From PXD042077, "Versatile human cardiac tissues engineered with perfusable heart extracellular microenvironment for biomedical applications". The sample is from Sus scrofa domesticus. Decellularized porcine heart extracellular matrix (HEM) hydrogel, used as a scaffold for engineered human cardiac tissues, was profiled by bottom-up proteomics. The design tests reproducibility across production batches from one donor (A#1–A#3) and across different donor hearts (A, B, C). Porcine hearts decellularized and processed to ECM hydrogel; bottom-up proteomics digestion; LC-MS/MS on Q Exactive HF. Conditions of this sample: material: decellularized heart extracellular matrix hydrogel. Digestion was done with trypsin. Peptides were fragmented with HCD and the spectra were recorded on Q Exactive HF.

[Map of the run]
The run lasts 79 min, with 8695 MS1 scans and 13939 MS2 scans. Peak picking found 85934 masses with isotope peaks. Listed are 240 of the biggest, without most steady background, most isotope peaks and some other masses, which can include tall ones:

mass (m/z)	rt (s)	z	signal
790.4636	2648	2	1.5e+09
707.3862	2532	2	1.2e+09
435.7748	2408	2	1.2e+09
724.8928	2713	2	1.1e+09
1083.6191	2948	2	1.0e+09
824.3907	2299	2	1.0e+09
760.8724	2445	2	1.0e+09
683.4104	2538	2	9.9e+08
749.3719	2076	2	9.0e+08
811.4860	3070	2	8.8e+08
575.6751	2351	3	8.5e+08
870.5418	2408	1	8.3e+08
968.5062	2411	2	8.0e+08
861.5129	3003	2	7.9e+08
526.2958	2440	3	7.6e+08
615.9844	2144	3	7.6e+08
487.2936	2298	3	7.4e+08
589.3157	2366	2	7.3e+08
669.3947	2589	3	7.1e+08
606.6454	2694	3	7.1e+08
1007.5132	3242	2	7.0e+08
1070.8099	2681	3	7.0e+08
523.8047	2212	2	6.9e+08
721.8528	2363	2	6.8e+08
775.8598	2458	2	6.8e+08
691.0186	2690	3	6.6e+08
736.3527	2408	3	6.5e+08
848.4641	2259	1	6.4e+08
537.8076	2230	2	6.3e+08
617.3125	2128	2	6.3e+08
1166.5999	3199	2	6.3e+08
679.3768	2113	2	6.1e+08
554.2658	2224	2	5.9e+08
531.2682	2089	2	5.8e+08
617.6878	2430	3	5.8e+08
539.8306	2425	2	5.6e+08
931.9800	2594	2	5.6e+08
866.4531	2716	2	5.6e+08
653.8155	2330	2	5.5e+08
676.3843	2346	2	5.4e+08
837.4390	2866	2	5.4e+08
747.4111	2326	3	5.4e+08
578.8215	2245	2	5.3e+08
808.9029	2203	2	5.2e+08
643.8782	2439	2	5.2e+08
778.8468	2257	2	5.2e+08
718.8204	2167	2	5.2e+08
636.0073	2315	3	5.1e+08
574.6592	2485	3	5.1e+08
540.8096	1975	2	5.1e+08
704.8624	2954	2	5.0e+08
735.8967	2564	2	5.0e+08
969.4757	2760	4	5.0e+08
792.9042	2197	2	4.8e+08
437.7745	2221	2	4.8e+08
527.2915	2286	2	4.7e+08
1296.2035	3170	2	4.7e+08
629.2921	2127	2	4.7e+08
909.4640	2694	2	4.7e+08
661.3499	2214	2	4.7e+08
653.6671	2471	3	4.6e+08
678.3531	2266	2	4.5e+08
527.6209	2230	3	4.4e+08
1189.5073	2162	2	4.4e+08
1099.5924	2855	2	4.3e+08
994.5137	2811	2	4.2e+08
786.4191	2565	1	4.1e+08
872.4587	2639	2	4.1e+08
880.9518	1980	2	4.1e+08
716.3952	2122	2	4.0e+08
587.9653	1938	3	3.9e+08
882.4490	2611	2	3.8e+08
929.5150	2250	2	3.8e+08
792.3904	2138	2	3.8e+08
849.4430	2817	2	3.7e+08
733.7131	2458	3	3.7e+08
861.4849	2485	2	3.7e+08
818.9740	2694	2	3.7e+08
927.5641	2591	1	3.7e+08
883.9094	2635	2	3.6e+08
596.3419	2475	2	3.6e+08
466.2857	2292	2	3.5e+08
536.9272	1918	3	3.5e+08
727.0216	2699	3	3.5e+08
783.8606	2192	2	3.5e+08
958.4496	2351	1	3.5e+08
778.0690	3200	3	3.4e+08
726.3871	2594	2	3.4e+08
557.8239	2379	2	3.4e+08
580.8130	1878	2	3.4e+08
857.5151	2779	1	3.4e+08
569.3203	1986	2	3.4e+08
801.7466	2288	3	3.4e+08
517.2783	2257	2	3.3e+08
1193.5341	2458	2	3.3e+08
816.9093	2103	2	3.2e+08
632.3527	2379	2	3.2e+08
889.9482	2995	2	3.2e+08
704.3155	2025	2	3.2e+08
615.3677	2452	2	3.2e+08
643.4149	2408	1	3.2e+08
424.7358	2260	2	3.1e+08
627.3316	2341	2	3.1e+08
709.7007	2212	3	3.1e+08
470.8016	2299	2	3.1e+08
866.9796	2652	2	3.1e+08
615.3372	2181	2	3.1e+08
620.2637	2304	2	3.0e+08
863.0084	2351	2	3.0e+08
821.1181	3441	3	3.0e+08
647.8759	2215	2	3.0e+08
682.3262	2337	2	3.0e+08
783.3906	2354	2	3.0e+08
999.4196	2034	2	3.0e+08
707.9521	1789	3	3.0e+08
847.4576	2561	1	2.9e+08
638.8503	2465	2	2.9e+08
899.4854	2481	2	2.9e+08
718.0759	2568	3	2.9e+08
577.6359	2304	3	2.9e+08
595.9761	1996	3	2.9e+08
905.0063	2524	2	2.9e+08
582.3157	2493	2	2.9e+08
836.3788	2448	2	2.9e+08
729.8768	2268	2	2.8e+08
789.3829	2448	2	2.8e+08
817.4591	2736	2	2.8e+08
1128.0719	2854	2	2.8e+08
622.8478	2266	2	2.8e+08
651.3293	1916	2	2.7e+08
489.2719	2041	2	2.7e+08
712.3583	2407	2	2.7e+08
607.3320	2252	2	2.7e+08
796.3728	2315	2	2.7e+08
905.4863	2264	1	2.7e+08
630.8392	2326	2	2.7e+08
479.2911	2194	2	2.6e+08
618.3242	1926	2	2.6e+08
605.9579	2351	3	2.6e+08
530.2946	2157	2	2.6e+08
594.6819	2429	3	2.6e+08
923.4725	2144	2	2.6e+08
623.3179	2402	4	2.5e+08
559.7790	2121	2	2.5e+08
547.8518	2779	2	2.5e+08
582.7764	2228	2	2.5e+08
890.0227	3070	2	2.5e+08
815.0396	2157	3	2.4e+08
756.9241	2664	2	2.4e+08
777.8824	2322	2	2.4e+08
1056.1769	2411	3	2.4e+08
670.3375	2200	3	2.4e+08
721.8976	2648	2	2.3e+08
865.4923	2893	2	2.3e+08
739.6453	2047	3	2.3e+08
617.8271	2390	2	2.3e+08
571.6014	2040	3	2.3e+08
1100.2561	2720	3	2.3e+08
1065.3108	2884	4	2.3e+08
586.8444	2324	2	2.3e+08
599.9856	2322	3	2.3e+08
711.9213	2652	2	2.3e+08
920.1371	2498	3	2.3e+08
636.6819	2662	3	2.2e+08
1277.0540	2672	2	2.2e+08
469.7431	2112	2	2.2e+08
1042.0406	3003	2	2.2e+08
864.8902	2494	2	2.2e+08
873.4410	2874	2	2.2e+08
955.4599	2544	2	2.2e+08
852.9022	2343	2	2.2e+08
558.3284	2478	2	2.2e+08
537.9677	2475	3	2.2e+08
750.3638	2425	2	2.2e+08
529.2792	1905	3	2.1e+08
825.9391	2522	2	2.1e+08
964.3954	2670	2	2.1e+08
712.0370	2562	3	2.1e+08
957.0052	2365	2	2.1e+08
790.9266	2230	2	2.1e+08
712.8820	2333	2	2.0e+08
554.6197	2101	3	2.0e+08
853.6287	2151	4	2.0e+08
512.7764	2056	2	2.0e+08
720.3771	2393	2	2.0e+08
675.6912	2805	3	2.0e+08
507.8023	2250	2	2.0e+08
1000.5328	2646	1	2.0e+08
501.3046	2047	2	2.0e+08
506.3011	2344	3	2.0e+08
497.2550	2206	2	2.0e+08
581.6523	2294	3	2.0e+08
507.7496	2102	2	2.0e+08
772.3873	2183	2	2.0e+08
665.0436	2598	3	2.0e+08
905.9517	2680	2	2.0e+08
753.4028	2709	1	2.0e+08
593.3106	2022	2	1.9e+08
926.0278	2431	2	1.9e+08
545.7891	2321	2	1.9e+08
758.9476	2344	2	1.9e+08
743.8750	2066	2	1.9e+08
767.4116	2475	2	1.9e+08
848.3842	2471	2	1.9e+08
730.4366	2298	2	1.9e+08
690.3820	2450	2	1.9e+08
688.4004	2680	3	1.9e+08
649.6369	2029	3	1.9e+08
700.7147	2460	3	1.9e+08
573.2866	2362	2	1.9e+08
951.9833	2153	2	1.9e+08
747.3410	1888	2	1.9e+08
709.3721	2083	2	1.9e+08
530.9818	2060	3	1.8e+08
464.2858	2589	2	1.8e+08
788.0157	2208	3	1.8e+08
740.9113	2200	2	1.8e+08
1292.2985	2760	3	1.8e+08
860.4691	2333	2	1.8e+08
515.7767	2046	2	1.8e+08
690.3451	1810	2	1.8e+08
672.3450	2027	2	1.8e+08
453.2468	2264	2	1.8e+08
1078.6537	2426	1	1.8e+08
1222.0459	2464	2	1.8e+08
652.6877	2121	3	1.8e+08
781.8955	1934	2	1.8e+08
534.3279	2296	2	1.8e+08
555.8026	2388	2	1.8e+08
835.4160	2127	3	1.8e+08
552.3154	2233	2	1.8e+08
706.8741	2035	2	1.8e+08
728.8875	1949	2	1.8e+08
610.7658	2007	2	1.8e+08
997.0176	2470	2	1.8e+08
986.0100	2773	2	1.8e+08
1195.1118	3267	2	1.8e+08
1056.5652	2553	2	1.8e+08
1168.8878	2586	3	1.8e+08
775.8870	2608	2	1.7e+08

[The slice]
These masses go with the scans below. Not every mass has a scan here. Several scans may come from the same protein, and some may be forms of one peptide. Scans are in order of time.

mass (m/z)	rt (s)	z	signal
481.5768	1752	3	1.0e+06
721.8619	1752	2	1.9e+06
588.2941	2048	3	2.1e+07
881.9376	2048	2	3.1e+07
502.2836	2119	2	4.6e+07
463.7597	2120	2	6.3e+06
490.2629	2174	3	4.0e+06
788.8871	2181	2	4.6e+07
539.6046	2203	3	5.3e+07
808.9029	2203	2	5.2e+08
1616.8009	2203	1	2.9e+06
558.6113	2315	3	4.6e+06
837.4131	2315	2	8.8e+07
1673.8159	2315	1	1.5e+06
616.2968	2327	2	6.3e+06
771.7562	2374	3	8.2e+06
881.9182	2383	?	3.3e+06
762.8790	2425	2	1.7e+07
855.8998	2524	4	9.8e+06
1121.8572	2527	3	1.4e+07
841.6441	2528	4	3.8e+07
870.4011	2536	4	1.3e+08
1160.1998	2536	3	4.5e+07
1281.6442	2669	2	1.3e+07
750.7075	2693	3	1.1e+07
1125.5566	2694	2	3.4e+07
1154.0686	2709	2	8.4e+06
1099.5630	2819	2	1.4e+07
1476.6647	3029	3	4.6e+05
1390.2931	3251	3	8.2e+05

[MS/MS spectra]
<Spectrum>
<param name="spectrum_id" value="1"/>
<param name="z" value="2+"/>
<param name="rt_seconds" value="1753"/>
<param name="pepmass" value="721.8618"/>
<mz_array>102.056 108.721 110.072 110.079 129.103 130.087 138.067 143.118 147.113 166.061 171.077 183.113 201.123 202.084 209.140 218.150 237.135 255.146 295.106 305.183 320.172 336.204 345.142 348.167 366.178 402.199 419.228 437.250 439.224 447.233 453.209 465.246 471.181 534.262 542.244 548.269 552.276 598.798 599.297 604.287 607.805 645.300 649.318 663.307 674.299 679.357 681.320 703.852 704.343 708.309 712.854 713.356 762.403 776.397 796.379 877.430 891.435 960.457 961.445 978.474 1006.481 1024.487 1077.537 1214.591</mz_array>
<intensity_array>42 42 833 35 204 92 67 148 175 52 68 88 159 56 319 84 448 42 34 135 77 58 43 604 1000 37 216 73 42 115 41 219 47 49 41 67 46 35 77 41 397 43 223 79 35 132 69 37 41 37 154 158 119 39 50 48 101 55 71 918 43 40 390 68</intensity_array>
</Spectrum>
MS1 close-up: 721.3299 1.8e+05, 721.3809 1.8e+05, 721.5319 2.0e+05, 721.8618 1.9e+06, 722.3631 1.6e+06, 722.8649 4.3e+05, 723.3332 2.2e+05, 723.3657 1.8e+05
Labelled peaks: 366.178: b3, 978.474: y9, 110.072: immonium H, 348.167: b3-H2O, 237.135: int. VH, 607.805: y11++, 1077.537: y10, 209.140: int. VH-CO, 649.318: y6, 465.246: b4, 419.228: y4, 129.103: y1-H2O, 147.113: y1, 201.123: a2, 713.356: prec-NH3++, 712.854: prec-H2O++, 305.183: y3, 762.403: y7, 447.233: b4-H2O, 891.435: y8, 130.087: y1-NH3, 218.150: y2, 663.307: b6-H2O, 599.297: y11-NH3++, 437.250: a4, 961.445: y9-NH3, 681.320: b6, 1214.591: y11, 548.269: y5, 336.204: int. VHV, 202.084: int. NS, 960.457: y9-H2O, 534.262: b5-H2O, 877.430: b8-H2O, 552.276: b5, 1006.481: b9-H2O, 345.142: int. TEN, 102.056: a1, 439.224: b8-H2O++, 604.287: b11-H2O++, 453.209: int. HVSE, 1024.487: b9, 776.397: b7-H2O, 402.199: y4-NH3, 598.798: y11-H2O++
Top hit: EVHVSEITENSAK
How sure: 0.99
Alternatives: none
Protein: Collagen alpha-3(VI) chain (COL6A3, A0A8D0XST9)

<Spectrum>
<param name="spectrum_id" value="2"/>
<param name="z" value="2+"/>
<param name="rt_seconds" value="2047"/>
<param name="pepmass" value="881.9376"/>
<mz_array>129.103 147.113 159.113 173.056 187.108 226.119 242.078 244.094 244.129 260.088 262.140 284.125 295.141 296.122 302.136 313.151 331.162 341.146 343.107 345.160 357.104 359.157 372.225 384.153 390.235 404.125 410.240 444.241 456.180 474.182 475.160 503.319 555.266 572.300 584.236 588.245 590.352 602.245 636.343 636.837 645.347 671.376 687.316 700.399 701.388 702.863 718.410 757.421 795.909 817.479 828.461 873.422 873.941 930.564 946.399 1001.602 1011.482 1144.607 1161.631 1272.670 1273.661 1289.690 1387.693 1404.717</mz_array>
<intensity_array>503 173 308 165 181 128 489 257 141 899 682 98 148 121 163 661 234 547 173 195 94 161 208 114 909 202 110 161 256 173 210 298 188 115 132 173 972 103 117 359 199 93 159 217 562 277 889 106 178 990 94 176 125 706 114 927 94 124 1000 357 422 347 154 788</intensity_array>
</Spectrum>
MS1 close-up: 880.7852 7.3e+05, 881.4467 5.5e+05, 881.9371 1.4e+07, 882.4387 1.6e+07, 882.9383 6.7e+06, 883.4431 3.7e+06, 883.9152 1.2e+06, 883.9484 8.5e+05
Labelled peaks: 1161.631: y10, 817.479: y7, 590.352: y5, 1001.602: y9, 390.235: y3, 260.088: b3, 718.410: y6, 1404.717: y12, 930.564: y8, 262.140: y2, 701.388: y6-NH3, 341.146: b4-H2O, 129.103: y1-H2O, 242.078: b3-H2O, 636.837: y11-NH3++, 1272.670: y11-NH3, 1289.690: y11, 159.113: int. SV-CO, 503.319: y4, 702.863: y12++, 244.094: int. DQ, 331.162: a4, 700.399: y6-H2O, 475.160: int. DQC[+57.0215]A, 372.225: y3-H2O, 404.125: int. DQC[+57.0215], 645.347: y11++, 345.160: int. C[+57.0215]AL, 187.108: int. SV, 795.909: y14++, 873.422: prec-NH3++, 474.182: b5, 147.113: y1, 173.056: b2, 302.136: int. DSV, 359.157: b4, 1387.693: y12-NH3, 244.129: y2-H2O, 584.236: b6-H2O, 1144.607: y10-NH3, 636.343: y11-H2O++, 946.399: b9, 602.245: b6, 284.125: int. DSV-H2O
Top hit: GDSVDQC[+57.0215]ALVQSIKDK
How sure: 0.99
Alternatives: none
Protein: Collagen alpha-3(VI) chain (COL6A3, A0A8D0XST9)

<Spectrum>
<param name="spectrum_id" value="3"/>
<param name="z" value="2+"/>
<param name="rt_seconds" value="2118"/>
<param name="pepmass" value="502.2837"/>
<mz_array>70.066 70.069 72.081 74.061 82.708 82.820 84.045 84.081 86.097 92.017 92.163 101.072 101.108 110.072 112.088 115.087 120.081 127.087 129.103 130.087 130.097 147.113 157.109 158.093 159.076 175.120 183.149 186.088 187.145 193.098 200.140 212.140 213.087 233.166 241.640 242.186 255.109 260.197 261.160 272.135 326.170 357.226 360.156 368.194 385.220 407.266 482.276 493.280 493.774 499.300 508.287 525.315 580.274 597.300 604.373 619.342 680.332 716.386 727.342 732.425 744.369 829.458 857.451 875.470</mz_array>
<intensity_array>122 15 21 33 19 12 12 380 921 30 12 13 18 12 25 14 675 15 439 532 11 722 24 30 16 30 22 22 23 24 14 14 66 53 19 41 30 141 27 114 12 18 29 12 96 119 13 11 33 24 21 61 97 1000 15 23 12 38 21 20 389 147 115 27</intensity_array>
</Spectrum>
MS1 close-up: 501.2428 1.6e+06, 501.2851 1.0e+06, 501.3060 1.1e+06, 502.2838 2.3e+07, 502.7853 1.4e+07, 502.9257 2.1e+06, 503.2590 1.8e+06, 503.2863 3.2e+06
Labelled peaks: 597.300: b5, 86.097: immonium L/I, 147.113: y1, 120.081: immonium F, 130.087: y1-NH3, 129.103: y1-H2O, 744.369: b6, 84.081: immonium K-NH3, 829.458: a7, 260.197: y2, 70.066: immonium P, 407.266: y3, 857.451: b7, 272.135: b2, 580.274: b5-NH3, 385.220: b3, 213.087: int. PD, 233.166: int. FL-CO, 242.186: y2-H2O, 493.774: prec-NH3++, 255.109: b2-NH3, 360.156: int. PDF, 261.160: int. FL, 112.088: immonium R-NH3, 619.342: y5, 727.342: b6-NH3, 732.425: y6, 241.640: b4++, 357.226: a3, 101.108: immonium K, 482.276: b4, 326.170: int. DLP, 368.194: b3-NH3, 493.280: prec-H2O++
Top hit: RDLPDFLK
How sure: 0.99
Alternatives: none
Protein: Collagen alpha-3(VI) chain (COL6A3, A0A8D0XST9)

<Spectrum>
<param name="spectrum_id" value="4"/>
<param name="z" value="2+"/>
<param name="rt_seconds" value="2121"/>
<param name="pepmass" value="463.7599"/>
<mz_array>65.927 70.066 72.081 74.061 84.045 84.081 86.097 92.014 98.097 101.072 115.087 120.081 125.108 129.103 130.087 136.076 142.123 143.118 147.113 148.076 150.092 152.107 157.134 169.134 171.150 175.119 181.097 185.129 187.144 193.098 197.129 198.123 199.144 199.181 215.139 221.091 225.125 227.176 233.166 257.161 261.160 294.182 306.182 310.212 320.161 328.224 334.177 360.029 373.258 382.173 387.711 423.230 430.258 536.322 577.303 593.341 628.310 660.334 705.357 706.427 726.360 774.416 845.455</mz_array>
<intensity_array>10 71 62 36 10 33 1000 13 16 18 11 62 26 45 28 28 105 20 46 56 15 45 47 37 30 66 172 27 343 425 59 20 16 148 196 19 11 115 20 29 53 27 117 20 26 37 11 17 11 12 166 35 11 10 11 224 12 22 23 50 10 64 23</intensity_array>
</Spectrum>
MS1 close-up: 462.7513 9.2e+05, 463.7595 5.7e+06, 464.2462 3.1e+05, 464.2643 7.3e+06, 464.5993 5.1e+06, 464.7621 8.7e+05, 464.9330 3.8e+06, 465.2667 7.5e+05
Labelled peaks: 86.097: immonium L/I, 193.098: a1, 593.341: y5, 306.182: a2, 175.119: y1, 72.081: immonium V, 706.427: y6, 171.150: int. VV-CO, 257.161: y2-NH3, 136.076: immonium Y, 320.161: int. GYV, 221.091: b1, 199.144: int. VV, 373.258: y3, 334.177: b2, 536.322: y4
Top hit: [+57.0215]-YIGYVVR
How sure: 0.65
Alternatives: something else - 0.35
Protein: Collagen alpha-3(VI) chain (COL6A3, A0A8D0XST9), if the peptide is right

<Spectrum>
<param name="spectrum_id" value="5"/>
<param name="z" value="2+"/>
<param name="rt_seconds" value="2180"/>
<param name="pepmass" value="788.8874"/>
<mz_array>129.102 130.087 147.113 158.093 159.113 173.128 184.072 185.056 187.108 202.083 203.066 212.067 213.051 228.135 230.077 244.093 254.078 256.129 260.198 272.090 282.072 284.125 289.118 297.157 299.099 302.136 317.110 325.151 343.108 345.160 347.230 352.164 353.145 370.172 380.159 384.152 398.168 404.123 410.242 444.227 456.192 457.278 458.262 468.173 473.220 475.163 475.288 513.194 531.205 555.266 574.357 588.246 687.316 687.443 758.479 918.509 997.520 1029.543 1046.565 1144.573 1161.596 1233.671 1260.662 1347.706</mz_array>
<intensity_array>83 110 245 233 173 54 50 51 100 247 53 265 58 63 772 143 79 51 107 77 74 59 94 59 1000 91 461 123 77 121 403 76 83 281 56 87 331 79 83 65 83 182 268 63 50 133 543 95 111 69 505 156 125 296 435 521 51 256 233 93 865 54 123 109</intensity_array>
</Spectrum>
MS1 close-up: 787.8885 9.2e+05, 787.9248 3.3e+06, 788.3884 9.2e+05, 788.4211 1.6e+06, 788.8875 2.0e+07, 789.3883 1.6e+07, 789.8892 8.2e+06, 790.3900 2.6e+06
Labelled peaks: 299.099: b3-H2O, 1161.596: y10, 230.077: b2, 475.288: y4, 918.509: y8, 574.357: y5, 317.110: b3, 758.479: y7, 347.230: y3, 398.168: b4-H2O, 687.443: y6, 458.262: y4-NH3, 212.067: b2-H2O, 1029.543: y9-NH3, 202.083: a2, 147.113: y1, 1046.565: y9, 457.278: y4-H2O, 159.113: int. SV-CO, 244.093: int. DQ, 475.163: int. DQC[+57.0215]A, 1260.662: y11, 345.160: int. C[+57.0215]AL, 531.205: b5, 130.087: y1-NH3, 1347.706: y12, 260.198: y2, 187.108: int. SV, 513.194: b5-H2O, 289.118: a3, 1144.573: y10-NH3, 302.136: int. DSV, 129.102: y1-H2O, 404.123: int. DQC[+57.0215], 444.227: int. C[+57.0215]ALV, 228.135: int. VQ, 284.125: int. DSV-H2O, 203.066: int. DS, 185.056: int. DS-H2O, 473.220: int. QC[+57.0215]AL
Top hit: [+57.0215]-GDSVDQC[+57.0215]ALVQSIK
How sure: 0.70
Alternatives: something else - 0.30
Protein: Collagen alpha-3(VI) chain (COL6A3, A0A8D0XST9), if the peptide is right

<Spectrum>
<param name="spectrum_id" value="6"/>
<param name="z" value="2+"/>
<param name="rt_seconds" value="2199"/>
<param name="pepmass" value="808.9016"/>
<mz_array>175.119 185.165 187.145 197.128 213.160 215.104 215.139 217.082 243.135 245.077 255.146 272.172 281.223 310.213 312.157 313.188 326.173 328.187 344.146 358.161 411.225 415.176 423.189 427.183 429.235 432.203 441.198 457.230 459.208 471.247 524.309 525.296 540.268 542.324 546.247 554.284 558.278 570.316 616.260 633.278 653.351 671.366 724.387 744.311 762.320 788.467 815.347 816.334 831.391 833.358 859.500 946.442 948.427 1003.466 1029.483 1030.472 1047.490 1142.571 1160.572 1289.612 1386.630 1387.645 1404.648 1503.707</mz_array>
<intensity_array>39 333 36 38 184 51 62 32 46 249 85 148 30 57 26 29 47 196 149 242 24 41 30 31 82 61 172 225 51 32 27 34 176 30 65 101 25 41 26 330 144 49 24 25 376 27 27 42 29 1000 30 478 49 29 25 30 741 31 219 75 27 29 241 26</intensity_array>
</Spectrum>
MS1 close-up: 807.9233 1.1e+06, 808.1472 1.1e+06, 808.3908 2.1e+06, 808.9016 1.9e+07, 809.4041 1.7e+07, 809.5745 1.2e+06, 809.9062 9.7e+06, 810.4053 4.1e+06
Labelled peaks: 833.358: y7, 1047.490: y9, 946.442: y8, 762.320: y6, 185.165: a2, 633.278: y5, 245.077: int. DE, 358.161: int. DEL, 1404.648: y12, 457.230: b4, 1160.572: y10, 328.187: b3, 213.160: b2, 344.146: int. VDE, 272.172: y2, 653.351: b6-H2O, 255.146: y2-NH3, 429.235: a4, 1289.612: y11, 546.247: y4, 215.139: int. LT, 432.203: y3, 215.104: int. VD, 459.208: int. DELT, 671.366: b6, 243.135: int. EL, 816.334: y7-NH3, 415.176: y3-NH3, 570.316: b5, 175.119: y1, 197.128: int. LT-H2O, 187.145: int. LT-CO, 217.082: int. ES, 1142.571: y10-H2O, 1030.472: y9-NH3, 1387.645: y12-H2O 13C, 815.347: y7-H2O, 1386.630: y12-H2O, 1503.707: y13, 1029.483: y9-H2O, 744.311: y6-H2O
Top hit: IVDELTIAESNC[+57.0215]PR
How sure: 0.99
Alternatives: none
Protein: Collagen alpha-3(VI) chain (COL6A3, A0A8D0XST9)

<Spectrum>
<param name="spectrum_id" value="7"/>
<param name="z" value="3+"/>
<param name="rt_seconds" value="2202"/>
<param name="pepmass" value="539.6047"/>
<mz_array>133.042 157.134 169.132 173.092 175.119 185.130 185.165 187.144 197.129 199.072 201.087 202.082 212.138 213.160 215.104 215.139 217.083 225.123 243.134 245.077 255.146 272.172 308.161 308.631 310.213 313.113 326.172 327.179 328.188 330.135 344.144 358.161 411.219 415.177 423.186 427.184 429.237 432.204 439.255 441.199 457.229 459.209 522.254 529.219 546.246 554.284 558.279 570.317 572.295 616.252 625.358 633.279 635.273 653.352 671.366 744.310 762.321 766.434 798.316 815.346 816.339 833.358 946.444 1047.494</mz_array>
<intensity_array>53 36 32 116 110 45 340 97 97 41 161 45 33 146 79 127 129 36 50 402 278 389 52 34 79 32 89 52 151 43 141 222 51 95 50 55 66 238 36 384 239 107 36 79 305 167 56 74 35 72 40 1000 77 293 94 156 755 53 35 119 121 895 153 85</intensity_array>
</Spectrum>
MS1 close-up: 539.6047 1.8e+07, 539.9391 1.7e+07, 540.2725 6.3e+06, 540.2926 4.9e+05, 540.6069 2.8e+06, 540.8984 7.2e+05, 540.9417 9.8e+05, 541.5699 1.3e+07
The same neutral mass as scan 6, at another charge and at about the same time. Recurring here: that scan's y2, y3, y4, y5, y6, y7, y8 and y9.
Labelled peaks: 633.279: y5, 833.358: y7, 762.321: y6, 245.077: int. DE, 272.172: y2, 185.165: a2, 546.246: y4, 653.352: b6-H2O, 255.146: y2-NH3, 457.229: b4, 432.204: y3, 358.161: int. DEL, 201.087: int. AE, 744.310: y6-H2O, 946.444: y8, 328.188: b3, 213.160: b2, 344.144: int. VDE, 217.083: int. ES, 215.139: int. LT, 816.339: y7-NH3, 815.346: y7-H2O, 173.092: int. AE-CO, 175.119: y1, 459.209: int. DELT, 187.144: int. LT-CO, 197.129: int. LT-H2O, 415.177: y3-NH3, 671.366: b6, 1047.494: y9, 215.104: int. VD, 529.219: y4-NH3, 570.317: b5, 616.252: y5-NH3, 429.237: a4, 133.042: immonium C(cam), 766.434: b7-H2O, 243.134: int. EL, 185.130: int. IA, 202.082: int. SN, 199.072: int. ES-H2O, 157.134: int. IA-CO, 225.123: int. EL-H2O, 308.631: y5-NH3++
Top hit: IVDELTIAESNC[+57.0215]PR
How sure: 0.99
Alternatives: none
Protein: Collagen alpha-3(VI) chain (COL6A3, A0A8D0XST9)

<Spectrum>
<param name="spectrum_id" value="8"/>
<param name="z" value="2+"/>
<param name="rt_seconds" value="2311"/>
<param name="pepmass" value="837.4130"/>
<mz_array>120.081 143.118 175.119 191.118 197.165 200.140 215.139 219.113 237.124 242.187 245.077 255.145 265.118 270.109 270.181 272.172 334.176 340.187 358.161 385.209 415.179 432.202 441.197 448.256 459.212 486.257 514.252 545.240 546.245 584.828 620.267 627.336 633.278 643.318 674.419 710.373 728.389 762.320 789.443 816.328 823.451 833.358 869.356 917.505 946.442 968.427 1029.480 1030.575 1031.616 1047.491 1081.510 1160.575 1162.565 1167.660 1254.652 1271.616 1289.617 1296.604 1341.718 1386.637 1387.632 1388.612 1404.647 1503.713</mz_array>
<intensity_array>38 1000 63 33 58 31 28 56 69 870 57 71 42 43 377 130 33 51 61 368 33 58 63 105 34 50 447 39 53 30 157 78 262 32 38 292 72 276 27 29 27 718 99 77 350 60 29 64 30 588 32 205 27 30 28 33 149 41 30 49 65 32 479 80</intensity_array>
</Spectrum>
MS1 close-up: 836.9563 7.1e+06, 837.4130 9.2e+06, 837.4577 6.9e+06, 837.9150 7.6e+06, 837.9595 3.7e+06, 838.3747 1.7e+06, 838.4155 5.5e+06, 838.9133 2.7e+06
Against scan 7, this peptide measures about 57.02 Da heavier. Recurring here: scan 7's y2, y3, y4, y5, y6, y7, y8 and y9. Shifted by that mass: scan 7's b2 to 270.181, b3 to 385.209, b4 to 514.252, b5 to 627.336, b6 to 728.389.
Labelled peaks: 143.118: a1, 242.187: a2, 833.358: y7, 1047.491: y9, 1404.647: y12, 514.252: b4, 270.181: b2, 385.209: b3, 946.442: y8, 710.373: b6-H2O, 762.320: y6, 633.278: y5, 1160.575: y10, 1289.617: y11, 272.172: y2, 1503.713: y13, 627.336: b5, 728.389: b6, 255.145: y2-NH3, 1387.632: y12-H2O 13C, 175.119: y1, 358.161: int. DEL, 432.202: y3, 245.077: int. DE, 546.245: y4, 486.257: a4, 1386.637: y12-H2O, 459.212: int. DELT, 415.179: y3-NH3, 1271.616: y11-H2O, 1029.480: y9-H2O, 816.328: y7-NH3, 215.139: int. LT, 823.451: b7-H2O
Top hit: [+57.0215]-IVDELTIAESNC[+57.0215]PR
How sure: 0.85
Alternatives: something else - 0.15
Protein: Collagen alpha-3(VI) chain (COL6A3, A0A8D0XST9)

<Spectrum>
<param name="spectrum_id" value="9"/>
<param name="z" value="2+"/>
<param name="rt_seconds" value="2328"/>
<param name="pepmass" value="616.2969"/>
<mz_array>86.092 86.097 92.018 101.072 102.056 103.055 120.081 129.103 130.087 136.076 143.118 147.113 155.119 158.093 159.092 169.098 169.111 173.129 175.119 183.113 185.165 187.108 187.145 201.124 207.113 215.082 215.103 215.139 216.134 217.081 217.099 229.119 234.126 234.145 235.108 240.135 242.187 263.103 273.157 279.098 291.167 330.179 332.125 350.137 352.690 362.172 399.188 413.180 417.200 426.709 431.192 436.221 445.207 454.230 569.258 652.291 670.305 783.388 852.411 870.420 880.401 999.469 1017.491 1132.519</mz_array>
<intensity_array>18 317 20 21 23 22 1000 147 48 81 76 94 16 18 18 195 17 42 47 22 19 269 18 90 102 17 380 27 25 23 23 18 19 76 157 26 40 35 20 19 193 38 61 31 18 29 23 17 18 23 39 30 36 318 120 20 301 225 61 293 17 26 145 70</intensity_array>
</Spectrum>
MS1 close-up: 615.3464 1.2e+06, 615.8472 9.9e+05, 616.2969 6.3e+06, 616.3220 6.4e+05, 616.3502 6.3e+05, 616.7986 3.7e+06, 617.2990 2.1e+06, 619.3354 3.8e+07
Labelled peaks: 120.081: immonium F, 215.103: b2, 454.230: y4, 86.097: immonium L/I, 670.305: y6, 870.420: y8, 187.108: a2, 783.388: y7, 291.167: y3, 235.108: int. FS, 129.103: y1-H2O, 1017.491: y9, 569.258: y5, 207.113: int. FS-CO, 147.113: y1, 201.124: int. SL, 136.076: immonium Y, 234.145: y2, 1132.519: y10, 852.411: y8-H2O, 332.125: int. DFS-H2O, 130.087: y1-NH3, 173.129: int. SL-CO, 431.192: b4-H2O, 263.103: int. DF, 350.137: int. DFS, 436.221: y4-H2O, 362.172: b3, 215.139: int. LT, 216.134: y2-H2O, 217.081: int. TD, 426.709: y8-H2O++, 217.099: int. FS-H2O, 183.113: int. SL-H2O, 273.157: y3-H2O, 652.291: y6-H2O, 279.098: int. DY, 187.145: int. LT-CO, 417.200: int. SLTD
Top hit: VDFSLTDYGSK
How sure: 0.99
Alternatives: none
Protein: Collagen alpha-3(VI) chain (COL6A3, A0A8D0XST9)

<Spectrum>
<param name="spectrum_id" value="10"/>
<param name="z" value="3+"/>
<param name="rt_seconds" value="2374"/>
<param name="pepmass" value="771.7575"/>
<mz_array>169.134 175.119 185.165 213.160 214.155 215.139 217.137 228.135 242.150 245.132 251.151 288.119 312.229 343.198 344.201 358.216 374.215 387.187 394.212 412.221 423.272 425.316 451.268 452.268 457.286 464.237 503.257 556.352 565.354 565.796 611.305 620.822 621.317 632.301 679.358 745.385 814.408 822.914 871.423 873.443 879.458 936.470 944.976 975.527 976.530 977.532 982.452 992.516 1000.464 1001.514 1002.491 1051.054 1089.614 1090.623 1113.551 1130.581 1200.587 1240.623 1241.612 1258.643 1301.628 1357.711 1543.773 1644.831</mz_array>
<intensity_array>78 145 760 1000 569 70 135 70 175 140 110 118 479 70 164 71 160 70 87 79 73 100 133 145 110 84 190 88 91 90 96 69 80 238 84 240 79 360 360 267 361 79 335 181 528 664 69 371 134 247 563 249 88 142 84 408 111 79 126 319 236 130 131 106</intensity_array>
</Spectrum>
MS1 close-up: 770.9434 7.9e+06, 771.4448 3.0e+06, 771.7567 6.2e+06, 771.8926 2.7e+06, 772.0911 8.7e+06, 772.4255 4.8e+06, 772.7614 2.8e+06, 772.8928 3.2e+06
Labelled peaks: 213.160: b2, 185.165: a2, 214.155: int. QL-CO, 1002.491: y8, 312.229: b3, 1130.581: y9, 992.516: y17-H2O++, 879.458: y15++, 822.914: y14++, 944.976: y16++, 1258.643: y10, 873.443: y7, 1051.054: y18++, 1001.514: y17++, 745.385: y6, 632.301: y5, 503.257: y4, 242.150: int. QL, 344.201: int. VLM, 374.215: y3, 175.119: y1, 245.132: int. LM, 217.137: int. LM-CO, 1543.773: y13, 1357.711: y11, 1241.612: y10-NH3, 288.119: int. TGE, 457.286: int. VLML, 1644.831: y14, 425.316: b4, 565.796: y9++, 556.352: b5, 1113.551: y9-NH3, 679.358: y11++, 1240.623: y10-H2O, 814.408: y14-NH3++, 936.470: y16-NH3++, 358.216: int. LML, 387.187: int. TGEV, 215.139: int. LT, 228.135: int. VQ, 620.822: y10-H2O++
Top hit: IVVLMLTGEVQKEQLEEAQR
How sure: 0.99
Alternatives: none
Protein: Collagen alpha-3(VI) chain (COL6A3, A0A8D0XST9)

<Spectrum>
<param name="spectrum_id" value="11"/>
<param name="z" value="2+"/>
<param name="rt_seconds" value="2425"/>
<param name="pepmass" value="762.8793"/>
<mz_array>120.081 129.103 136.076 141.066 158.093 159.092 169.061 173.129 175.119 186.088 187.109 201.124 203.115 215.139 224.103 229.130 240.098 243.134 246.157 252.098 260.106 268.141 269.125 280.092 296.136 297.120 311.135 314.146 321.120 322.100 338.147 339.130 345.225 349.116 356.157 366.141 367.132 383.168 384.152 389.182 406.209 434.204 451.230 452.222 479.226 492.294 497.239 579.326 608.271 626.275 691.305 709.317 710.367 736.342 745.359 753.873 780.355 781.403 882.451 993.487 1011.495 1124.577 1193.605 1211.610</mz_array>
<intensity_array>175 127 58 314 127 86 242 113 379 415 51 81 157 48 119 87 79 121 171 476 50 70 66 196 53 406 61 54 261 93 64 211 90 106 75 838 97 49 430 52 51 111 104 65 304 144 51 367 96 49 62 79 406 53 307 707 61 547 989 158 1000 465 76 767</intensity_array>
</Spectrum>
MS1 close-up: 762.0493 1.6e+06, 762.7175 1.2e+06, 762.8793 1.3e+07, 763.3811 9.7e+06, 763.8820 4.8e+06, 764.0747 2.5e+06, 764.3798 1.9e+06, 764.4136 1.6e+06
Labelled peaks: 1011.495: y9, 882.451: y8, 1211.610: y11, 753.873: prec-H2O++, 781.403: y7, 1124.577: y10, 384.152: b3-NH3, 186.088: b1, 297.120: b2-NH3, 710.367: y6, 175.119: y1, 579.326: y5, 120.081: immonium F, 246.157: y2, 993.487: y9-H2O, 492.294: y4, 158.093: a1, 243.134: int. LE, 173.129: int. SL-CO, 345.225: y3, 229.130: y2-NH3, 201.124: int. SL, 1193.605: y11-H2O, 314.146: b2, 296.136: b2-H2O, 497.239: b4-NH3, 383.168: b3-H2O, 626.275: b5-NH3, 215.139: int. LE-CO
Top hit: [+57.0215]-QQSLETAMSFVAR
How sure: 0.40
Alternatives: something else - 0.60
Protein: Collagen alpha-3(VI) chain (COL6A3, A0A8D0XST9), if the peptide is right

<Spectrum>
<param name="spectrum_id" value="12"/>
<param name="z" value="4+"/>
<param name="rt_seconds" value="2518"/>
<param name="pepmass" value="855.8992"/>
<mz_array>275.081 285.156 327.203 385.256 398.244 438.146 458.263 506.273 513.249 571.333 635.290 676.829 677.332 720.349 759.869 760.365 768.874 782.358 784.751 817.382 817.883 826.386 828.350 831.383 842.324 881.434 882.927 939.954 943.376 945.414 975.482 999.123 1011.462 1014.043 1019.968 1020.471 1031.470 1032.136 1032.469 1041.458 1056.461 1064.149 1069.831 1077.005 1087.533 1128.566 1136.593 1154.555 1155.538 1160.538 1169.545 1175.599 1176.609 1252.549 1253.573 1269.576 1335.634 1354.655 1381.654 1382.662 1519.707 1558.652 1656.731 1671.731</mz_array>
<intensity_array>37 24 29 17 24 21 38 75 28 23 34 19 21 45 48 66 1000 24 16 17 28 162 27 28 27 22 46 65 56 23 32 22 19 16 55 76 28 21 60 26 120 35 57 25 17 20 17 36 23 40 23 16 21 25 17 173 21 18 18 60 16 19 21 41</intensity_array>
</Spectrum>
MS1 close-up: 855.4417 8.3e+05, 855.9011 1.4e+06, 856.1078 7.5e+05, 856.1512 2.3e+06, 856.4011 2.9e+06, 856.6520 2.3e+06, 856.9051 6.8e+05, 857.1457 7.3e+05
Labelled peaks: 768.874: y13++, 1269.576: b10, 826.386: y14++, 1020.471: y17++ 13C, 506.273: y4, 760.365: y13-NH3++, 939.954: y16++, 1382.662: b11, 1032.469: y25+++ 13C, 1069.831: y26+++, 1019.968: y17++, 759.869: y13-H2O++, 882.927: y15++, 720.349: y12++, 275.081: int. C[+57.0215]N, 1154.555: b9, 635.290: b10++, 975.482: y8-NH3, 327.203: b3, 817.883: y14-NH3++, 1041.458: b8, 1252.549: b10-NH3, 782.358: b6, 881.434: b7, 1176.609: y10-NH3 13C, 1032.136: y25+++, 1656.731: b13, 677.332: y11++ 13C, 1335.634: y11-NH3, 1011.462: y17-NH3++, 676.829: y11++, 1354.655: a11, 817.382: y14-H2O++, 1519.707: y13-NH3, 1175.599: y10-NH3
Top hit: NVLTC[+57.0215]H[+57.0215]VC[+57.0215]LDIC[+57.0215]NIDPSC[+57.0215]SLGSWRPSFR
How sure: 0.55
Alternatives: [+57.0215]-NVLTC[+57.0215]HVC[+57.0215]LDIC[+57.0215]NIDPSC[+57.0215]SLGSWRPSFR - 0.15; something else - 0.30
These differ only in where the modification sits.
Protein: Collagen alpha-3(VI) chain (COL6A3, A0A8D0XST9), if the peptide is right

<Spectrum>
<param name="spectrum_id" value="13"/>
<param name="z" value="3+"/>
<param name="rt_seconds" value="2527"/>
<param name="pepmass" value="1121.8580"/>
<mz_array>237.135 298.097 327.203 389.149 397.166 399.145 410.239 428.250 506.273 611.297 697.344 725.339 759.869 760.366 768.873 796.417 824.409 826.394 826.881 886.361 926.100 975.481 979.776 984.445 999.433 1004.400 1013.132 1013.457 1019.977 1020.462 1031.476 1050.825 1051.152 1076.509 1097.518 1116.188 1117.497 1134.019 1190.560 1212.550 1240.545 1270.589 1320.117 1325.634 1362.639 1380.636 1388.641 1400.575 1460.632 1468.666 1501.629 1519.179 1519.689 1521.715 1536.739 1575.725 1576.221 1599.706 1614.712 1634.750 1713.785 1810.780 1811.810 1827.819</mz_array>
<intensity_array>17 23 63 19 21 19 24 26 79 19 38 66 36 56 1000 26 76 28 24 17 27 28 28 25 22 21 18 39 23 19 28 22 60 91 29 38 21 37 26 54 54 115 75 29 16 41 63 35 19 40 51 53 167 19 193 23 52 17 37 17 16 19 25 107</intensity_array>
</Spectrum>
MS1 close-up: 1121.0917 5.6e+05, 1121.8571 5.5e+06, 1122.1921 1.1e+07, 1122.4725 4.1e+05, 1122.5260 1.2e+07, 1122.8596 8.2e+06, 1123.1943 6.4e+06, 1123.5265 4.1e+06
Labelled peaks: 768.873: y13++, 1536.739: y13, 1519.689: y25++ 13C, 1270.589: y21++, 1827.819: b15, 1076.509: y18++, 506.273: y4, 824.409: b7, 1320.117: y22++, 725.339: b6, 1388.641: y23++, 327.203: b3, 1051.152: y26+++ 13C, 760.366: y13-NH3++, 1212.550: b10, 1519.179: y25++, 1576.221: y26++ 13C, 1468.666: y24++, 697.344: a6, 1116.188: prec-NH3+++, 1134.019: y19++, 759.869: y13-H2O++, 1325.634: b11, 1097.518: b9, 826.394: y14++, 975.481: y8-NH3, 1190.560: y20++, 796.417: a7, 428.250: b4, 984.445: b8, 410.239: b4-H2O, 1019.977: y17++, 298.097: int. C[+57.0215]H, 1575.725: y26++, 1050.825: y26+++, 397.166: int. C[+57.0215]HV, 1810.780: b15-NH3, 399.145: int. TC[+57.0215]H, 389.149: int. C[+57.0215]LD, 237.135: int. HV, 1599.706: b13, 1634.750: y14-NH3
Top hit: NVLTC[+57.0215]HVC[+57.0215]LDIC[+57.0215]NIDPSC[+57.0215]SLGSWRPSFR
How sure: 0.99
Alternatives: none
Protein: Collagen alpha-3(VI) chain (COL6A3, A0A8D0XST9)

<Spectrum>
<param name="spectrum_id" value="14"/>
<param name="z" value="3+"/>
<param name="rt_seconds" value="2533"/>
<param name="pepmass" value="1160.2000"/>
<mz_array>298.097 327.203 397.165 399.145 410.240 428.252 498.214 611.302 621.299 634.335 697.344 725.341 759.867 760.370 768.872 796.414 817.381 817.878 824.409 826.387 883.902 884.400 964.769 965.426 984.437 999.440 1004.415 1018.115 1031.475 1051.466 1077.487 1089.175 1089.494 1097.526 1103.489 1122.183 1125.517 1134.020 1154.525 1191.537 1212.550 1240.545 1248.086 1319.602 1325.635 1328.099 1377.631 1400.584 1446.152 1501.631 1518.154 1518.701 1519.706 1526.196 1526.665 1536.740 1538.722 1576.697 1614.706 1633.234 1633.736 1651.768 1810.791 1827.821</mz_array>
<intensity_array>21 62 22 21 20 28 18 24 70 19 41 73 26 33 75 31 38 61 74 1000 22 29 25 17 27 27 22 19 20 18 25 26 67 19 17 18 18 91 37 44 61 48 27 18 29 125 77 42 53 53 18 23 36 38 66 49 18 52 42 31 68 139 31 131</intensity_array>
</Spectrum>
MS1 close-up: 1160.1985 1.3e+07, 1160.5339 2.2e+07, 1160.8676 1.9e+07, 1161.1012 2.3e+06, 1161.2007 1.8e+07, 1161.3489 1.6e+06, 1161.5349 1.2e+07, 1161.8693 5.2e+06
Against scan 13, this peptide measures about 115.03 Da heavier. The peaks in common include that scan's b4, b6, b7, b8, b9, b10, b11 and b15. Shifted by that mass, divided by the ion's charge: that scan's y4 to 621.299 (y5 here), y13 to 1651.768 (y14 here), y13++ to 826.387 (y14++ here), y14++ to 883.902 (y15++ here), y17++ to 1077.487 (y18++ here).
Labelled peaks: 826.387: y14++, 1651.768: y14, 1827.821: b15, 1328.099: y22++, 1134.020: y19++, 1377.631: y23++, 824.409: b7, 725.341: b6, 621.299: y5, 1633.736: y27++ 13C, 327.203: b3, 817.878: y14-NH3++, 1212.550: b10, 1446.152: y24++, 1576.697: y26++, 1191.537: y20++, 697.344: a6, 817.381: y14-H2O++, 1154.525: prec-NH3+++, 760.370: y6-NH3, 1633.234: y27++, 1810.791: b15-NH3, 796.414: a7, 1325.635: b11, 884.400: y15++ 13C, 428.252: b4, 984.437: b8, 1248.086: y21++, 1077.487: y18++, 883.902: y15++, 397.165: int. C[+57.0215]HV, 298.097: int. C[+57.0215]H, 399.145: int. TC[+57.0215]H, 410.240: b4-H2O, 1097.526: b9, 1051.466: y26+++, 1122.183: y28+++, 498.214: int. TC[+57.0215]HV, 1125.517: y19-NH3++
Top hit: NVLTC[+57.0215]HVC[+57.0215]LDIC[+57.0215]NIDPSC[+57.0215]SLGSWRPSFRD
How sure: 0.90
Alternatives: none
Protein: Collagen alpha-3(VI) chain (COL6A3, A0A8D0XST9)

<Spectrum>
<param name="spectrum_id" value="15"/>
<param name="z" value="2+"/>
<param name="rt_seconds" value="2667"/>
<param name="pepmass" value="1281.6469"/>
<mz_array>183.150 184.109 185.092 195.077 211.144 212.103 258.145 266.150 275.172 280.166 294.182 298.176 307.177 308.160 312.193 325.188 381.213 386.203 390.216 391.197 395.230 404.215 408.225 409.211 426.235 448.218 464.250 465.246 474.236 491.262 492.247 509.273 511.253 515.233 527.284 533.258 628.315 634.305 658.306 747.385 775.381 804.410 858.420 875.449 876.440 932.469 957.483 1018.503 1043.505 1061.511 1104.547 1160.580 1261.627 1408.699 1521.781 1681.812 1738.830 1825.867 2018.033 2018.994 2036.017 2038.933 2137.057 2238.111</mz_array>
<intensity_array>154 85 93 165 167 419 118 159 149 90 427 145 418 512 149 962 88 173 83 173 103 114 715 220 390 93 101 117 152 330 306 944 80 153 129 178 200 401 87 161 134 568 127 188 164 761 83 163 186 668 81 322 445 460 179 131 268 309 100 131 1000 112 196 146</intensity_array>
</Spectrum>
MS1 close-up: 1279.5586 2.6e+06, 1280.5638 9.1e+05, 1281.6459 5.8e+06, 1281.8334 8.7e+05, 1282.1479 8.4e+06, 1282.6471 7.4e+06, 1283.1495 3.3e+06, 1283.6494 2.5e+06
Labelled peaks: 2036.017: y19, 325.188: b3, 509.273: b5-H2O, 932.469: y9, 408.225: b4-H2O, 1061.511: y10, 804.410: y7, 308.160: b3-NH3, 1408.699: y13, 1261.627: y12, 294.182: int. PLT-H2O, 212.103: b2, 307.177: b3-H2O, 634.305: y5, 426.235: b4, 1160.580: y11, 1825.867: y17, 1738.830: y16, 409.211: b4-NH3, 628.315: int. PLSGC[+57.0215]L, 2137.057: y20, 875.449: y8, 1043.505: y10-H2O, 1521.781: y14, 533.258: y4, 386.203: y3-H2O, 211.144: int. PL, 195.077: b2-NH3, 1018.503: y19++, 747.385: y6, 183.150: int. PL-CO, 275.172: y2, 312.193: int. PLT, 2238.111: y21, 298.176: int. PLS, 1681.812: y15, 2018.994: y19-NH3, 527.284: b5, 858.420: y8-NH3, 258.145: y2-NH3, 404.215: y3, 280.166: int. PLS-H2O, 184.109: a2
Top hit: NPLTTPLSGC[+57.0215]LFTVEGAGLTEEQK
How sure: 0.75
Alternatives: something else - 0.25

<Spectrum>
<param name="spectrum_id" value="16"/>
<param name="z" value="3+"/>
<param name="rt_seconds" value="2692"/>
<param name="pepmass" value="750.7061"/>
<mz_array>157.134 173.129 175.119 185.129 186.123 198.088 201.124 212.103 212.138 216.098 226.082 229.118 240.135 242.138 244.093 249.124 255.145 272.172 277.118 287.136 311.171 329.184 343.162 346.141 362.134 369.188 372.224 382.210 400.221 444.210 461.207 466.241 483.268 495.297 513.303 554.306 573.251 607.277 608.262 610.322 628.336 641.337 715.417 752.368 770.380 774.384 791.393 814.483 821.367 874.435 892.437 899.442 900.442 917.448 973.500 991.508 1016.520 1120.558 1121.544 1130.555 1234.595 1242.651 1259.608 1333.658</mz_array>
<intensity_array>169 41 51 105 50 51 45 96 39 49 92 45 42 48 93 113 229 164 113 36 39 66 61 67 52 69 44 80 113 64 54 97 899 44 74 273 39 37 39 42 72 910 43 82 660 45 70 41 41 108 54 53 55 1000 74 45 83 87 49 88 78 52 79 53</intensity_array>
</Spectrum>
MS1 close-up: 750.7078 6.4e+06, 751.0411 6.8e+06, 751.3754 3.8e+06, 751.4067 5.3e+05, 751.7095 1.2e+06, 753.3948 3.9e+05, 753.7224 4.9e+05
Labelled peaks: 917.448: y8, 641.337: y6, 483.268: y4, 770.380: y7, 554.306: y5, 255.145: y2-NH3, 157.134: a2, 272.172: y2, 400.221: b5, 277.118: int. FE, 249.124: int. FE-CO, 874.435: b9-H2O, 185.129: b2, 466.241: y4-NH3, 212.103: int. PN, 244.093: int. EN, 226.082: int. EN-H2O, 1130.555: y10, 1120.558: b11, 1016.520: y9, 752.368: y7-H2O, 382.210: b5-H2O, 1259.608: y11, 1234.595: b12, 973.500: b10-H2O, 513.303: b6, 628.336: b7, 791.393: b8, 369.188: y3-NH3, 329.184: b4, 444.210: int. TVEN, 343.162: int. VEN, 900.442: y8-H2O 13C, 892.437: b9, 1333.658: b13, 899.442: y8-H2O, 175.119: y1, 198.088: int. GSA-H2O, 216.098: int. GSA, 242.138: y4++, 201.124: int. TV, 229.118: int. ID, 991.508: b10, 372.224: a5, 495.297: b6-H2O, 610.322: b7-H2O, 173.129: int. TV-CO, 311.171: b4-H2O
Top hit: ALGSAIDYTVENVFESAPNPR
How sure: 0.99
Alternatives: none
Protein: Collagen alpha-3(VI) chain (COL6A3, A0A8D0XST9)

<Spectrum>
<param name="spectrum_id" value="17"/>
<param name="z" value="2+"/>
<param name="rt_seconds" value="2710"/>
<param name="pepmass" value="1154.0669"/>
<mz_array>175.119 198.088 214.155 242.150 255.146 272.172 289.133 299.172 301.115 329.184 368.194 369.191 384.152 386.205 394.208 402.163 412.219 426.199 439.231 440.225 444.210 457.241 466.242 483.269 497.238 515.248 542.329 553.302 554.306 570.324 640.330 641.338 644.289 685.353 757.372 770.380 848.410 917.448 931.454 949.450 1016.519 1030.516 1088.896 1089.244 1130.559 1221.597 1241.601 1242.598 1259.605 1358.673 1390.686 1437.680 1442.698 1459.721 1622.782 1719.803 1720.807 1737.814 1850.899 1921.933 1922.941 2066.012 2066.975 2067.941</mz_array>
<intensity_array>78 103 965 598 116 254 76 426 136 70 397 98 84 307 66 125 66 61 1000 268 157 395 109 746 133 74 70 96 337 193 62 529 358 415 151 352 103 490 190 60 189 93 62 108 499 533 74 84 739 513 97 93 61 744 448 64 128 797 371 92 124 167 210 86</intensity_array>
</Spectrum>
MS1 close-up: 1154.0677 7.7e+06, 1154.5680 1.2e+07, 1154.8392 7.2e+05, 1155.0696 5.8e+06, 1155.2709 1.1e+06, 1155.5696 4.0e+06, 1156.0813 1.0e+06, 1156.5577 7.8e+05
Relative to scan 16, this peptide measures about 57.02 Da heavier. Recurring here: that scan's y4, y5, y6, y7, y8, y9, y10 and y11. Moved by the same mass: that scan's b2 to 242.150, b4 to 386.205, b5 to 457.241, b6 to 570.324, b7 to 685.353.
Labelled peaks: 439.231: b5-H2O, 214.155: a2, 1737.814: y15, 483.269: y4, 1459.721: y13, 1259.605: y11, 242.150: b2, 641.338: y6, 1358.673: y12, 1130.559: y10, 917.448: y8, 1622.782: y14, 299.172: b3, 685.353: b7, 368.194: b4-H2O, 457.241: b5, 1850.899: y16, 770.380: y7, 554.306: y5, 386.205: b4, 272.172: y2, 570.324: b6, 931.454: b9-H2O, 1016.519: y9, 444.210: int. TVEN, 1720.807: y15-H2O 13C, 1922.941: b18 13C, 255.146: y2-NH3, 466.242: y4-NH3, 848.410: b8, 369.191: y3-NH3, 1390.686: b13, 1030.516: b10-H2O, 1921.933: b18, 1242.598: y11-H2O 13C, 175.119: y1, 1241.601: y11-H2O, 329.184: int. LGSA, 542.329: a6, 1719.803: y15-H2O, 1442.698: y13-NH3
Top hit: [+57.0215]-ALGSAIDYTVENVFESAPNPR
How sure: 0.70
Alternatives: something else - 0.30
Protein: Collagen alpha-3(VI) chain (COL6A3, A0A8D0XST9), if the peptide is right

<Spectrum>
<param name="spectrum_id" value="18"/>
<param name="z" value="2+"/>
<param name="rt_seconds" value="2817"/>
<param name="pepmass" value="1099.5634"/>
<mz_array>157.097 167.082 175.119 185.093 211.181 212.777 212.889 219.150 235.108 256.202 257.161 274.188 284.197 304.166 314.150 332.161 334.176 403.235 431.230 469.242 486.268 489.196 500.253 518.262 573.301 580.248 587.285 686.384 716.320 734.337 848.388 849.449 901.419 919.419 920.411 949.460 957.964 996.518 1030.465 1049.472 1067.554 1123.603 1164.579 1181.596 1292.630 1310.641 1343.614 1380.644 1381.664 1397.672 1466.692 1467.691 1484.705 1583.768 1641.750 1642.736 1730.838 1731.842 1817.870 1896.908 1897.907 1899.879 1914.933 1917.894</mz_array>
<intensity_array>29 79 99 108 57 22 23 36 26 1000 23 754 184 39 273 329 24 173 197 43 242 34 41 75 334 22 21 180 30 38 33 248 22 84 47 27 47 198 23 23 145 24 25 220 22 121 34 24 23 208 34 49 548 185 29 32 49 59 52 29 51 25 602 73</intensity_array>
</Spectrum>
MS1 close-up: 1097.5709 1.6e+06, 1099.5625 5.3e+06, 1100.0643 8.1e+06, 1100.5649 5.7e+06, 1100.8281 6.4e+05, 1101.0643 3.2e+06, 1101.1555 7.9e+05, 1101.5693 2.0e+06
Labelled peaks: 256.202: a2, 274.188: y2, 1914.933: y17, 1484.705: y13, 573.301: y5, 332.161: int. PSF, 314.150: int. PSF-H2O, 849.449: y7, 486.268: y4, 1181.596: y10, 1397.672: y12, 996.518: y8, 431.230: int. PSFV, 1583.768: y14, 284.197: b2, 686.384: y6, 1067.554: y9, 1310.641: y11, 185.093: int. PS, 175.119: y1, 167.082: int. PS-H2O, 518.262: int. PSFVS, 1731.842: y15 13C, 1817.870: y16, 1897.907: y17-NH3, 1467.691: y13-H2O 13C, 1730.838: y15, 957.964: y17++, 469.242: y4-NH3, 734.337: y13-NH3++, 1466.692: y13-H2O, 1896.908: y17-H2O, 157.097: int. PS-CO, 949.460: y17-NH3++, 235.108: int. SF, 1164.579: y10-NH3, 334.176: int. SFV, 1380.644: y12-NH3, 257.161: y2-NH3, 1292.630: y11-H2O
Top hit: [+57.0215]-LLPSFVSSENAFYLSPDVR
How sure: 0.50
Alternatives: something else - 0.50
Protein: Collagen alpha-3(VI) chain (COL6A3, A0A8D0XST9), if the peptide is right

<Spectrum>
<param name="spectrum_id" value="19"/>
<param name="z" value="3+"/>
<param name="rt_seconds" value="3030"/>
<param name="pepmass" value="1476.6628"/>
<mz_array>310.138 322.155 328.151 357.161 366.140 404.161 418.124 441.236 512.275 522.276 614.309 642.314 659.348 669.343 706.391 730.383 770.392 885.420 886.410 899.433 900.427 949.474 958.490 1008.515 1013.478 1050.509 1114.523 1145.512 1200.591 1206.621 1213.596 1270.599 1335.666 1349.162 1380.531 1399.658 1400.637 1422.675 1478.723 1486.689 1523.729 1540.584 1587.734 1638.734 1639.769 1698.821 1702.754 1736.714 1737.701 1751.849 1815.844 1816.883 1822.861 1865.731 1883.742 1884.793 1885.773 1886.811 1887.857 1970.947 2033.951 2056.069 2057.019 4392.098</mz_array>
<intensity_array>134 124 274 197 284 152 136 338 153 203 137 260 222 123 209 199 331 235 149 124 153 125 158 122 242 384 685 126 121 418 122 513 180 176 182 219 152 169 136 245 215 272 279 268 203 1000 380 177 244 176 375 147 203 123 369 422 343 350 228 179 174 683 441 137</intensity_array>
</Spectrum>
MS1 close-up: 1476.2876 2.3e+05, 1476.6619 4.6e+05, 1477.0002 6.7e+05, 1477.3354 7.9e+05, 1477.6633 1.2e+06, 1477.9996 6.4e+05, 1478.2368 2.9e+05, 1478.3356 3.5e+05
Labelled peaks: 1114.523: y9, 1270.599: y11, 1206.621: y11-CH4SO, 1702.754: y15, 1815.844: y16, 1883.742: b15, 441.236: int. PTEL, 770.392: y6, 1587.734: y14, 328.151: int. PTE, 1540.584: b12, 1486.689: y13, 1013.478: y8, 885.420: y7, 1399.658: y12, 1523.729: y14-CH4SO, 706.391: y6-CH4SO, 522.276: y4, 357.161: int. C[+57.0215]PV, 1380.531: b11, 1335.666: y12-CH4SO, 1736.714: b14, 1751.849: y16-CH4SO, 2033.951: y18, 512.275: int. PTELA, 404.161: b3, 418.124: int. C[+57.0215]PC[+57.0215], 310.138: int. PTE-H2O, 949.474: y8-CH4SO, 899.433: y16-H2O++, 322.155: y2, 669.343: y5, 1865.731: b15-H2O, 1213.596: y10
Top hit: DKC[+57.0215]PC[+57.0215]C[+57.0215]YGPLEC[+57.0215]PVFPTELAFALDTSEGVTQDTFSLM[+15.9949]R
How sure: 0.99
Alternatives: none
Protein: Collagen alpha-3(VI) chain (COL6A3, A0A8D0XST9)

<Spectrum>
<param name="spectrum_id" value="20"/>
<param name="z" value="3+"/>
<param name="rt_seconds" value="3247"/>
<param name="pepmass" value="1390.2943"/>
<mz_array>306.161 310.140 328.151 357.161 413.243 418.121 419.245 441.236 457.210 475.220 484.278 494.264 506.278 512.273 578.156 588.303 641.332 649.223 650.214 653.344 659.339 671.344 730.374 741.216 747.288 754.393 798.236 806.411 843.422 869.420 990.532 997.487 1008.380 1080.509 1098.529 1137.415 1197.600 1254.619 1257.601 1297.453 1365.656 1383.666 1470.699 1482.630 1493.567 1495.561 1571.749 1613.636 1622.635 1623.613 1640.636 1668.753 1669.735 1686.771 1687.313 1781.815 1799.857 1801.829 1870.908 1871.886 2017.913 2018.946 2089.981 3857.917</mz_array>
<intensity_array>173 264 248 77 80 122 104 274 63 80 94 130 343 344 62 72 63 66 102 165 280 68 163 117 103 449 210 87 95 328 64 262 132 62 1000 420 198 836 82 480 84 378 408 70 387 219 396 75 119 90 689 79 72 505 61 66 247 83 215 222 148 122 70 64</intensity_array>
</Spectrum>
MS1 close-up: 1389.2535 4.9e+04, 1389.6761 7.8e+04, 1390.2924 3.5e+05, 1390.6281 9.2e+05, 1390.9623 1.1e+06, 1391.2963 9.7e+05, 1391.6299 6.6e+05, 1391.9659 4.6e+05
Labelled peaks: 1098.529: y9, 1254.619: y11, 1640.636: b13, 1686.771: y15, 1297.453: b10, 754.393: y6, 1137.415: b9, 1470.699: y13, 1571.749: y14, 1493.567: b12, 1383.666: y12, 512.273: int. PTELA, 506.278: y4, 869.420: y7, 659.339: int. PTELAF, 441.236: int. PTEL, 310.140: int. PTE-H2O, 997.487: y8, 328.151: int. PTE, 1799.857: y16, 1870.908: y17, 798.236: b6, 1197.600: y10, 306.161: y2, 653.344: y5, 1008.380: b8, 418.121: b3, 1622.635: b13-H2O, 741.216: b5, 419.245: y3, 1365.656: y12-H2O, 475.220: int. FPTE, 1668.753: y15-H2O, 357.161: int. C[+57.0215]PV, 1669.735: y15-NH3, 671.344: int. PVFPTE, 1080.509: y9-H2O, 578.156: b4
Top hit: C[+57.0215]PC[+57.0215]C[+57.0215]YGPLEC[+57.0215]PVFPTELAFALDTSEGVTQDTFSLMR
How sure: 0.99
Alternatives: none
Protein: Collagen alpha-3(VI) chain (COL6A3, A0A8D0XST9)

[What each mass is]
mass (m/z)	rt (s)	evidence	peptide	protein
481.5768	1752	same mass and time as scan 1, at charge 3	EVHVSEITENSAK	COL6A3
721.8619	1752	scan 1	EVHVSEITENSAK	COL6A3
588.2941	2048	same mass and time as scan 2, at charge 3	GDSVDQC[+57.0215]ALVQSIKDK	COL6A3
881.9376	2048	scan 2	GDSVDQC[+57.0215]ALVQSIKDK	COL6A3
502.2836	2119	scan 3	RDLPDFLK	COL6A3
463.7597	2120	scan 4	[+57.0215]-YIGYVVR (uncertain)	COL6A3, if the peptide is right
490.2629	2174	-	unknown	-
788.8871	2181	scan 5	[+57.0215]-GDSVDQC[+57.0215]ALVQSIK (uncertain)	COL6A3, if the peptide is right
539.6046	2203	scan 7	IVDELTIAESNC[+57.0215]PR	COL6A3
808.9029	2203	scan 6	IVDELTIAESNC[+57.0215]PR	COL6A3
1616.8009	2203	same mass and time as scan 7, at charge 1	IVDELTIAESNC[+57.0215]PR	COL6A3
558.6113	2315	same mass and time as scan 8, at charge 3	[+57.0215]-IVDELTIAESNC[+57.0215]PR	COL6A3
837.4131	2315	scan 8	[+57.0215]-IVDELTIAESNC[+57.0215]PR	COL6A3
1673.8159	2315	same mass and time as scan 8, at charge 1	[+57.0215]-IVDELTIAESNC[+57.0215]PR	COL6A3
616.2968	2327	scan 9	VDFSLTDYGSK	COL6A3
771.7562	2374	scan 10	IVVLMLTGEVQKEQLEEAQR	COL6A3
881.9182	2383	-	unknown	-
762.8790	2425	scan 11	[+57.0215]-QQSLETAMSFVAR (only a guess)	COL6A3, if the peptide is right
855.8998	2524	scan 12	NVLTC[+57.0215]H[+57.0215]VC[+57.0215]LDIC[+57.0215]NIDPSC[+57.0215]SLGSWRPSFR (uncertain)	COL6A3, if the peptide is right
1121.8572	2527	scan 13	NVLTC[+57.0215]HVC[+57.0215]LDIC[+57.0215]NIDPSC[+57.0215]SLGSWRPSFR	COL6A3
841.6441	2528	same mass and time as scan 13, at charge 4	NVLTC[+57.0215]HVC[+57.0215]LDIC[+57.0215]NIDPSC[+57.0215]SLGSWRPSFR	COL6A3
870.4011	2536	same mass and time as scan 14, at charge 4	NVLTC[+57.0215]HVC[+57.0215]LDIC[+57.0215]NIDPSC[+57.0215]SLGSWRPSFRD	COL6A3
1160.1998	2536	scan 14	NVLTC[+57.0215]HVC[+57.0215]LDIC[+57.0215]NIDPSC[+57.0215]SLGSWRPSFRD	COL6A3
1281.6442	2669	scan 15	NPLTTPLSGC[+57.0215]LFTVEGAGLTEEQK (uncertain)	-
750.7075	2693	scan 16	ALGSAIDYTVENVFESAPNPR	COL6A3
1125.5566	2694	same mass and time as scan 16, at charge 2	ALGSAIDYTVENVFESAPNPR	COL6A3
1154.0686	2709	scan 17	[+57.0215]-ALGSAIDYTVENVFESAPNPR (uncertain)	COL6A3, if the peptide is right
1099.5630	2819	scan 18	[+57.0215]-LLPSFVSSENAFYLSPDVR (uncertain)	COL6A3, if the peptide is right
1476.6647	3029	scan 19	DKC[+57.0215]PC[+57.0215]C[+57.0215]YGPLEC[+57.0215]PVFPTELAFALDTSEGVTQDTFSLM[+15.9949]R	COL6A3
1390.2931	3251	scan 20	C[+57.0215]PC[+57.0215]C[+57.0215]YGPLEC[+57.0215]PVFPTELAFALDTSEGVTQDTFSLMR	COL6A3

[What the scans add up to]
- Scans 1, 2, 3, 6, 7, 8, 9, 10, 13, 14, 16, 19 and 20: 11 peptides of Collagen alpha-3(VI) chain (COL6A3, A0A8D0XST9). These scans cover residues 2370-2421, 2427-2440, 2571-2607, 2684-2694, 2713-2733, 2737-2756 and 3008-3020 of its 3191 residues. Scans 4, 5, 11, 12, 17 and 18 may belong here too.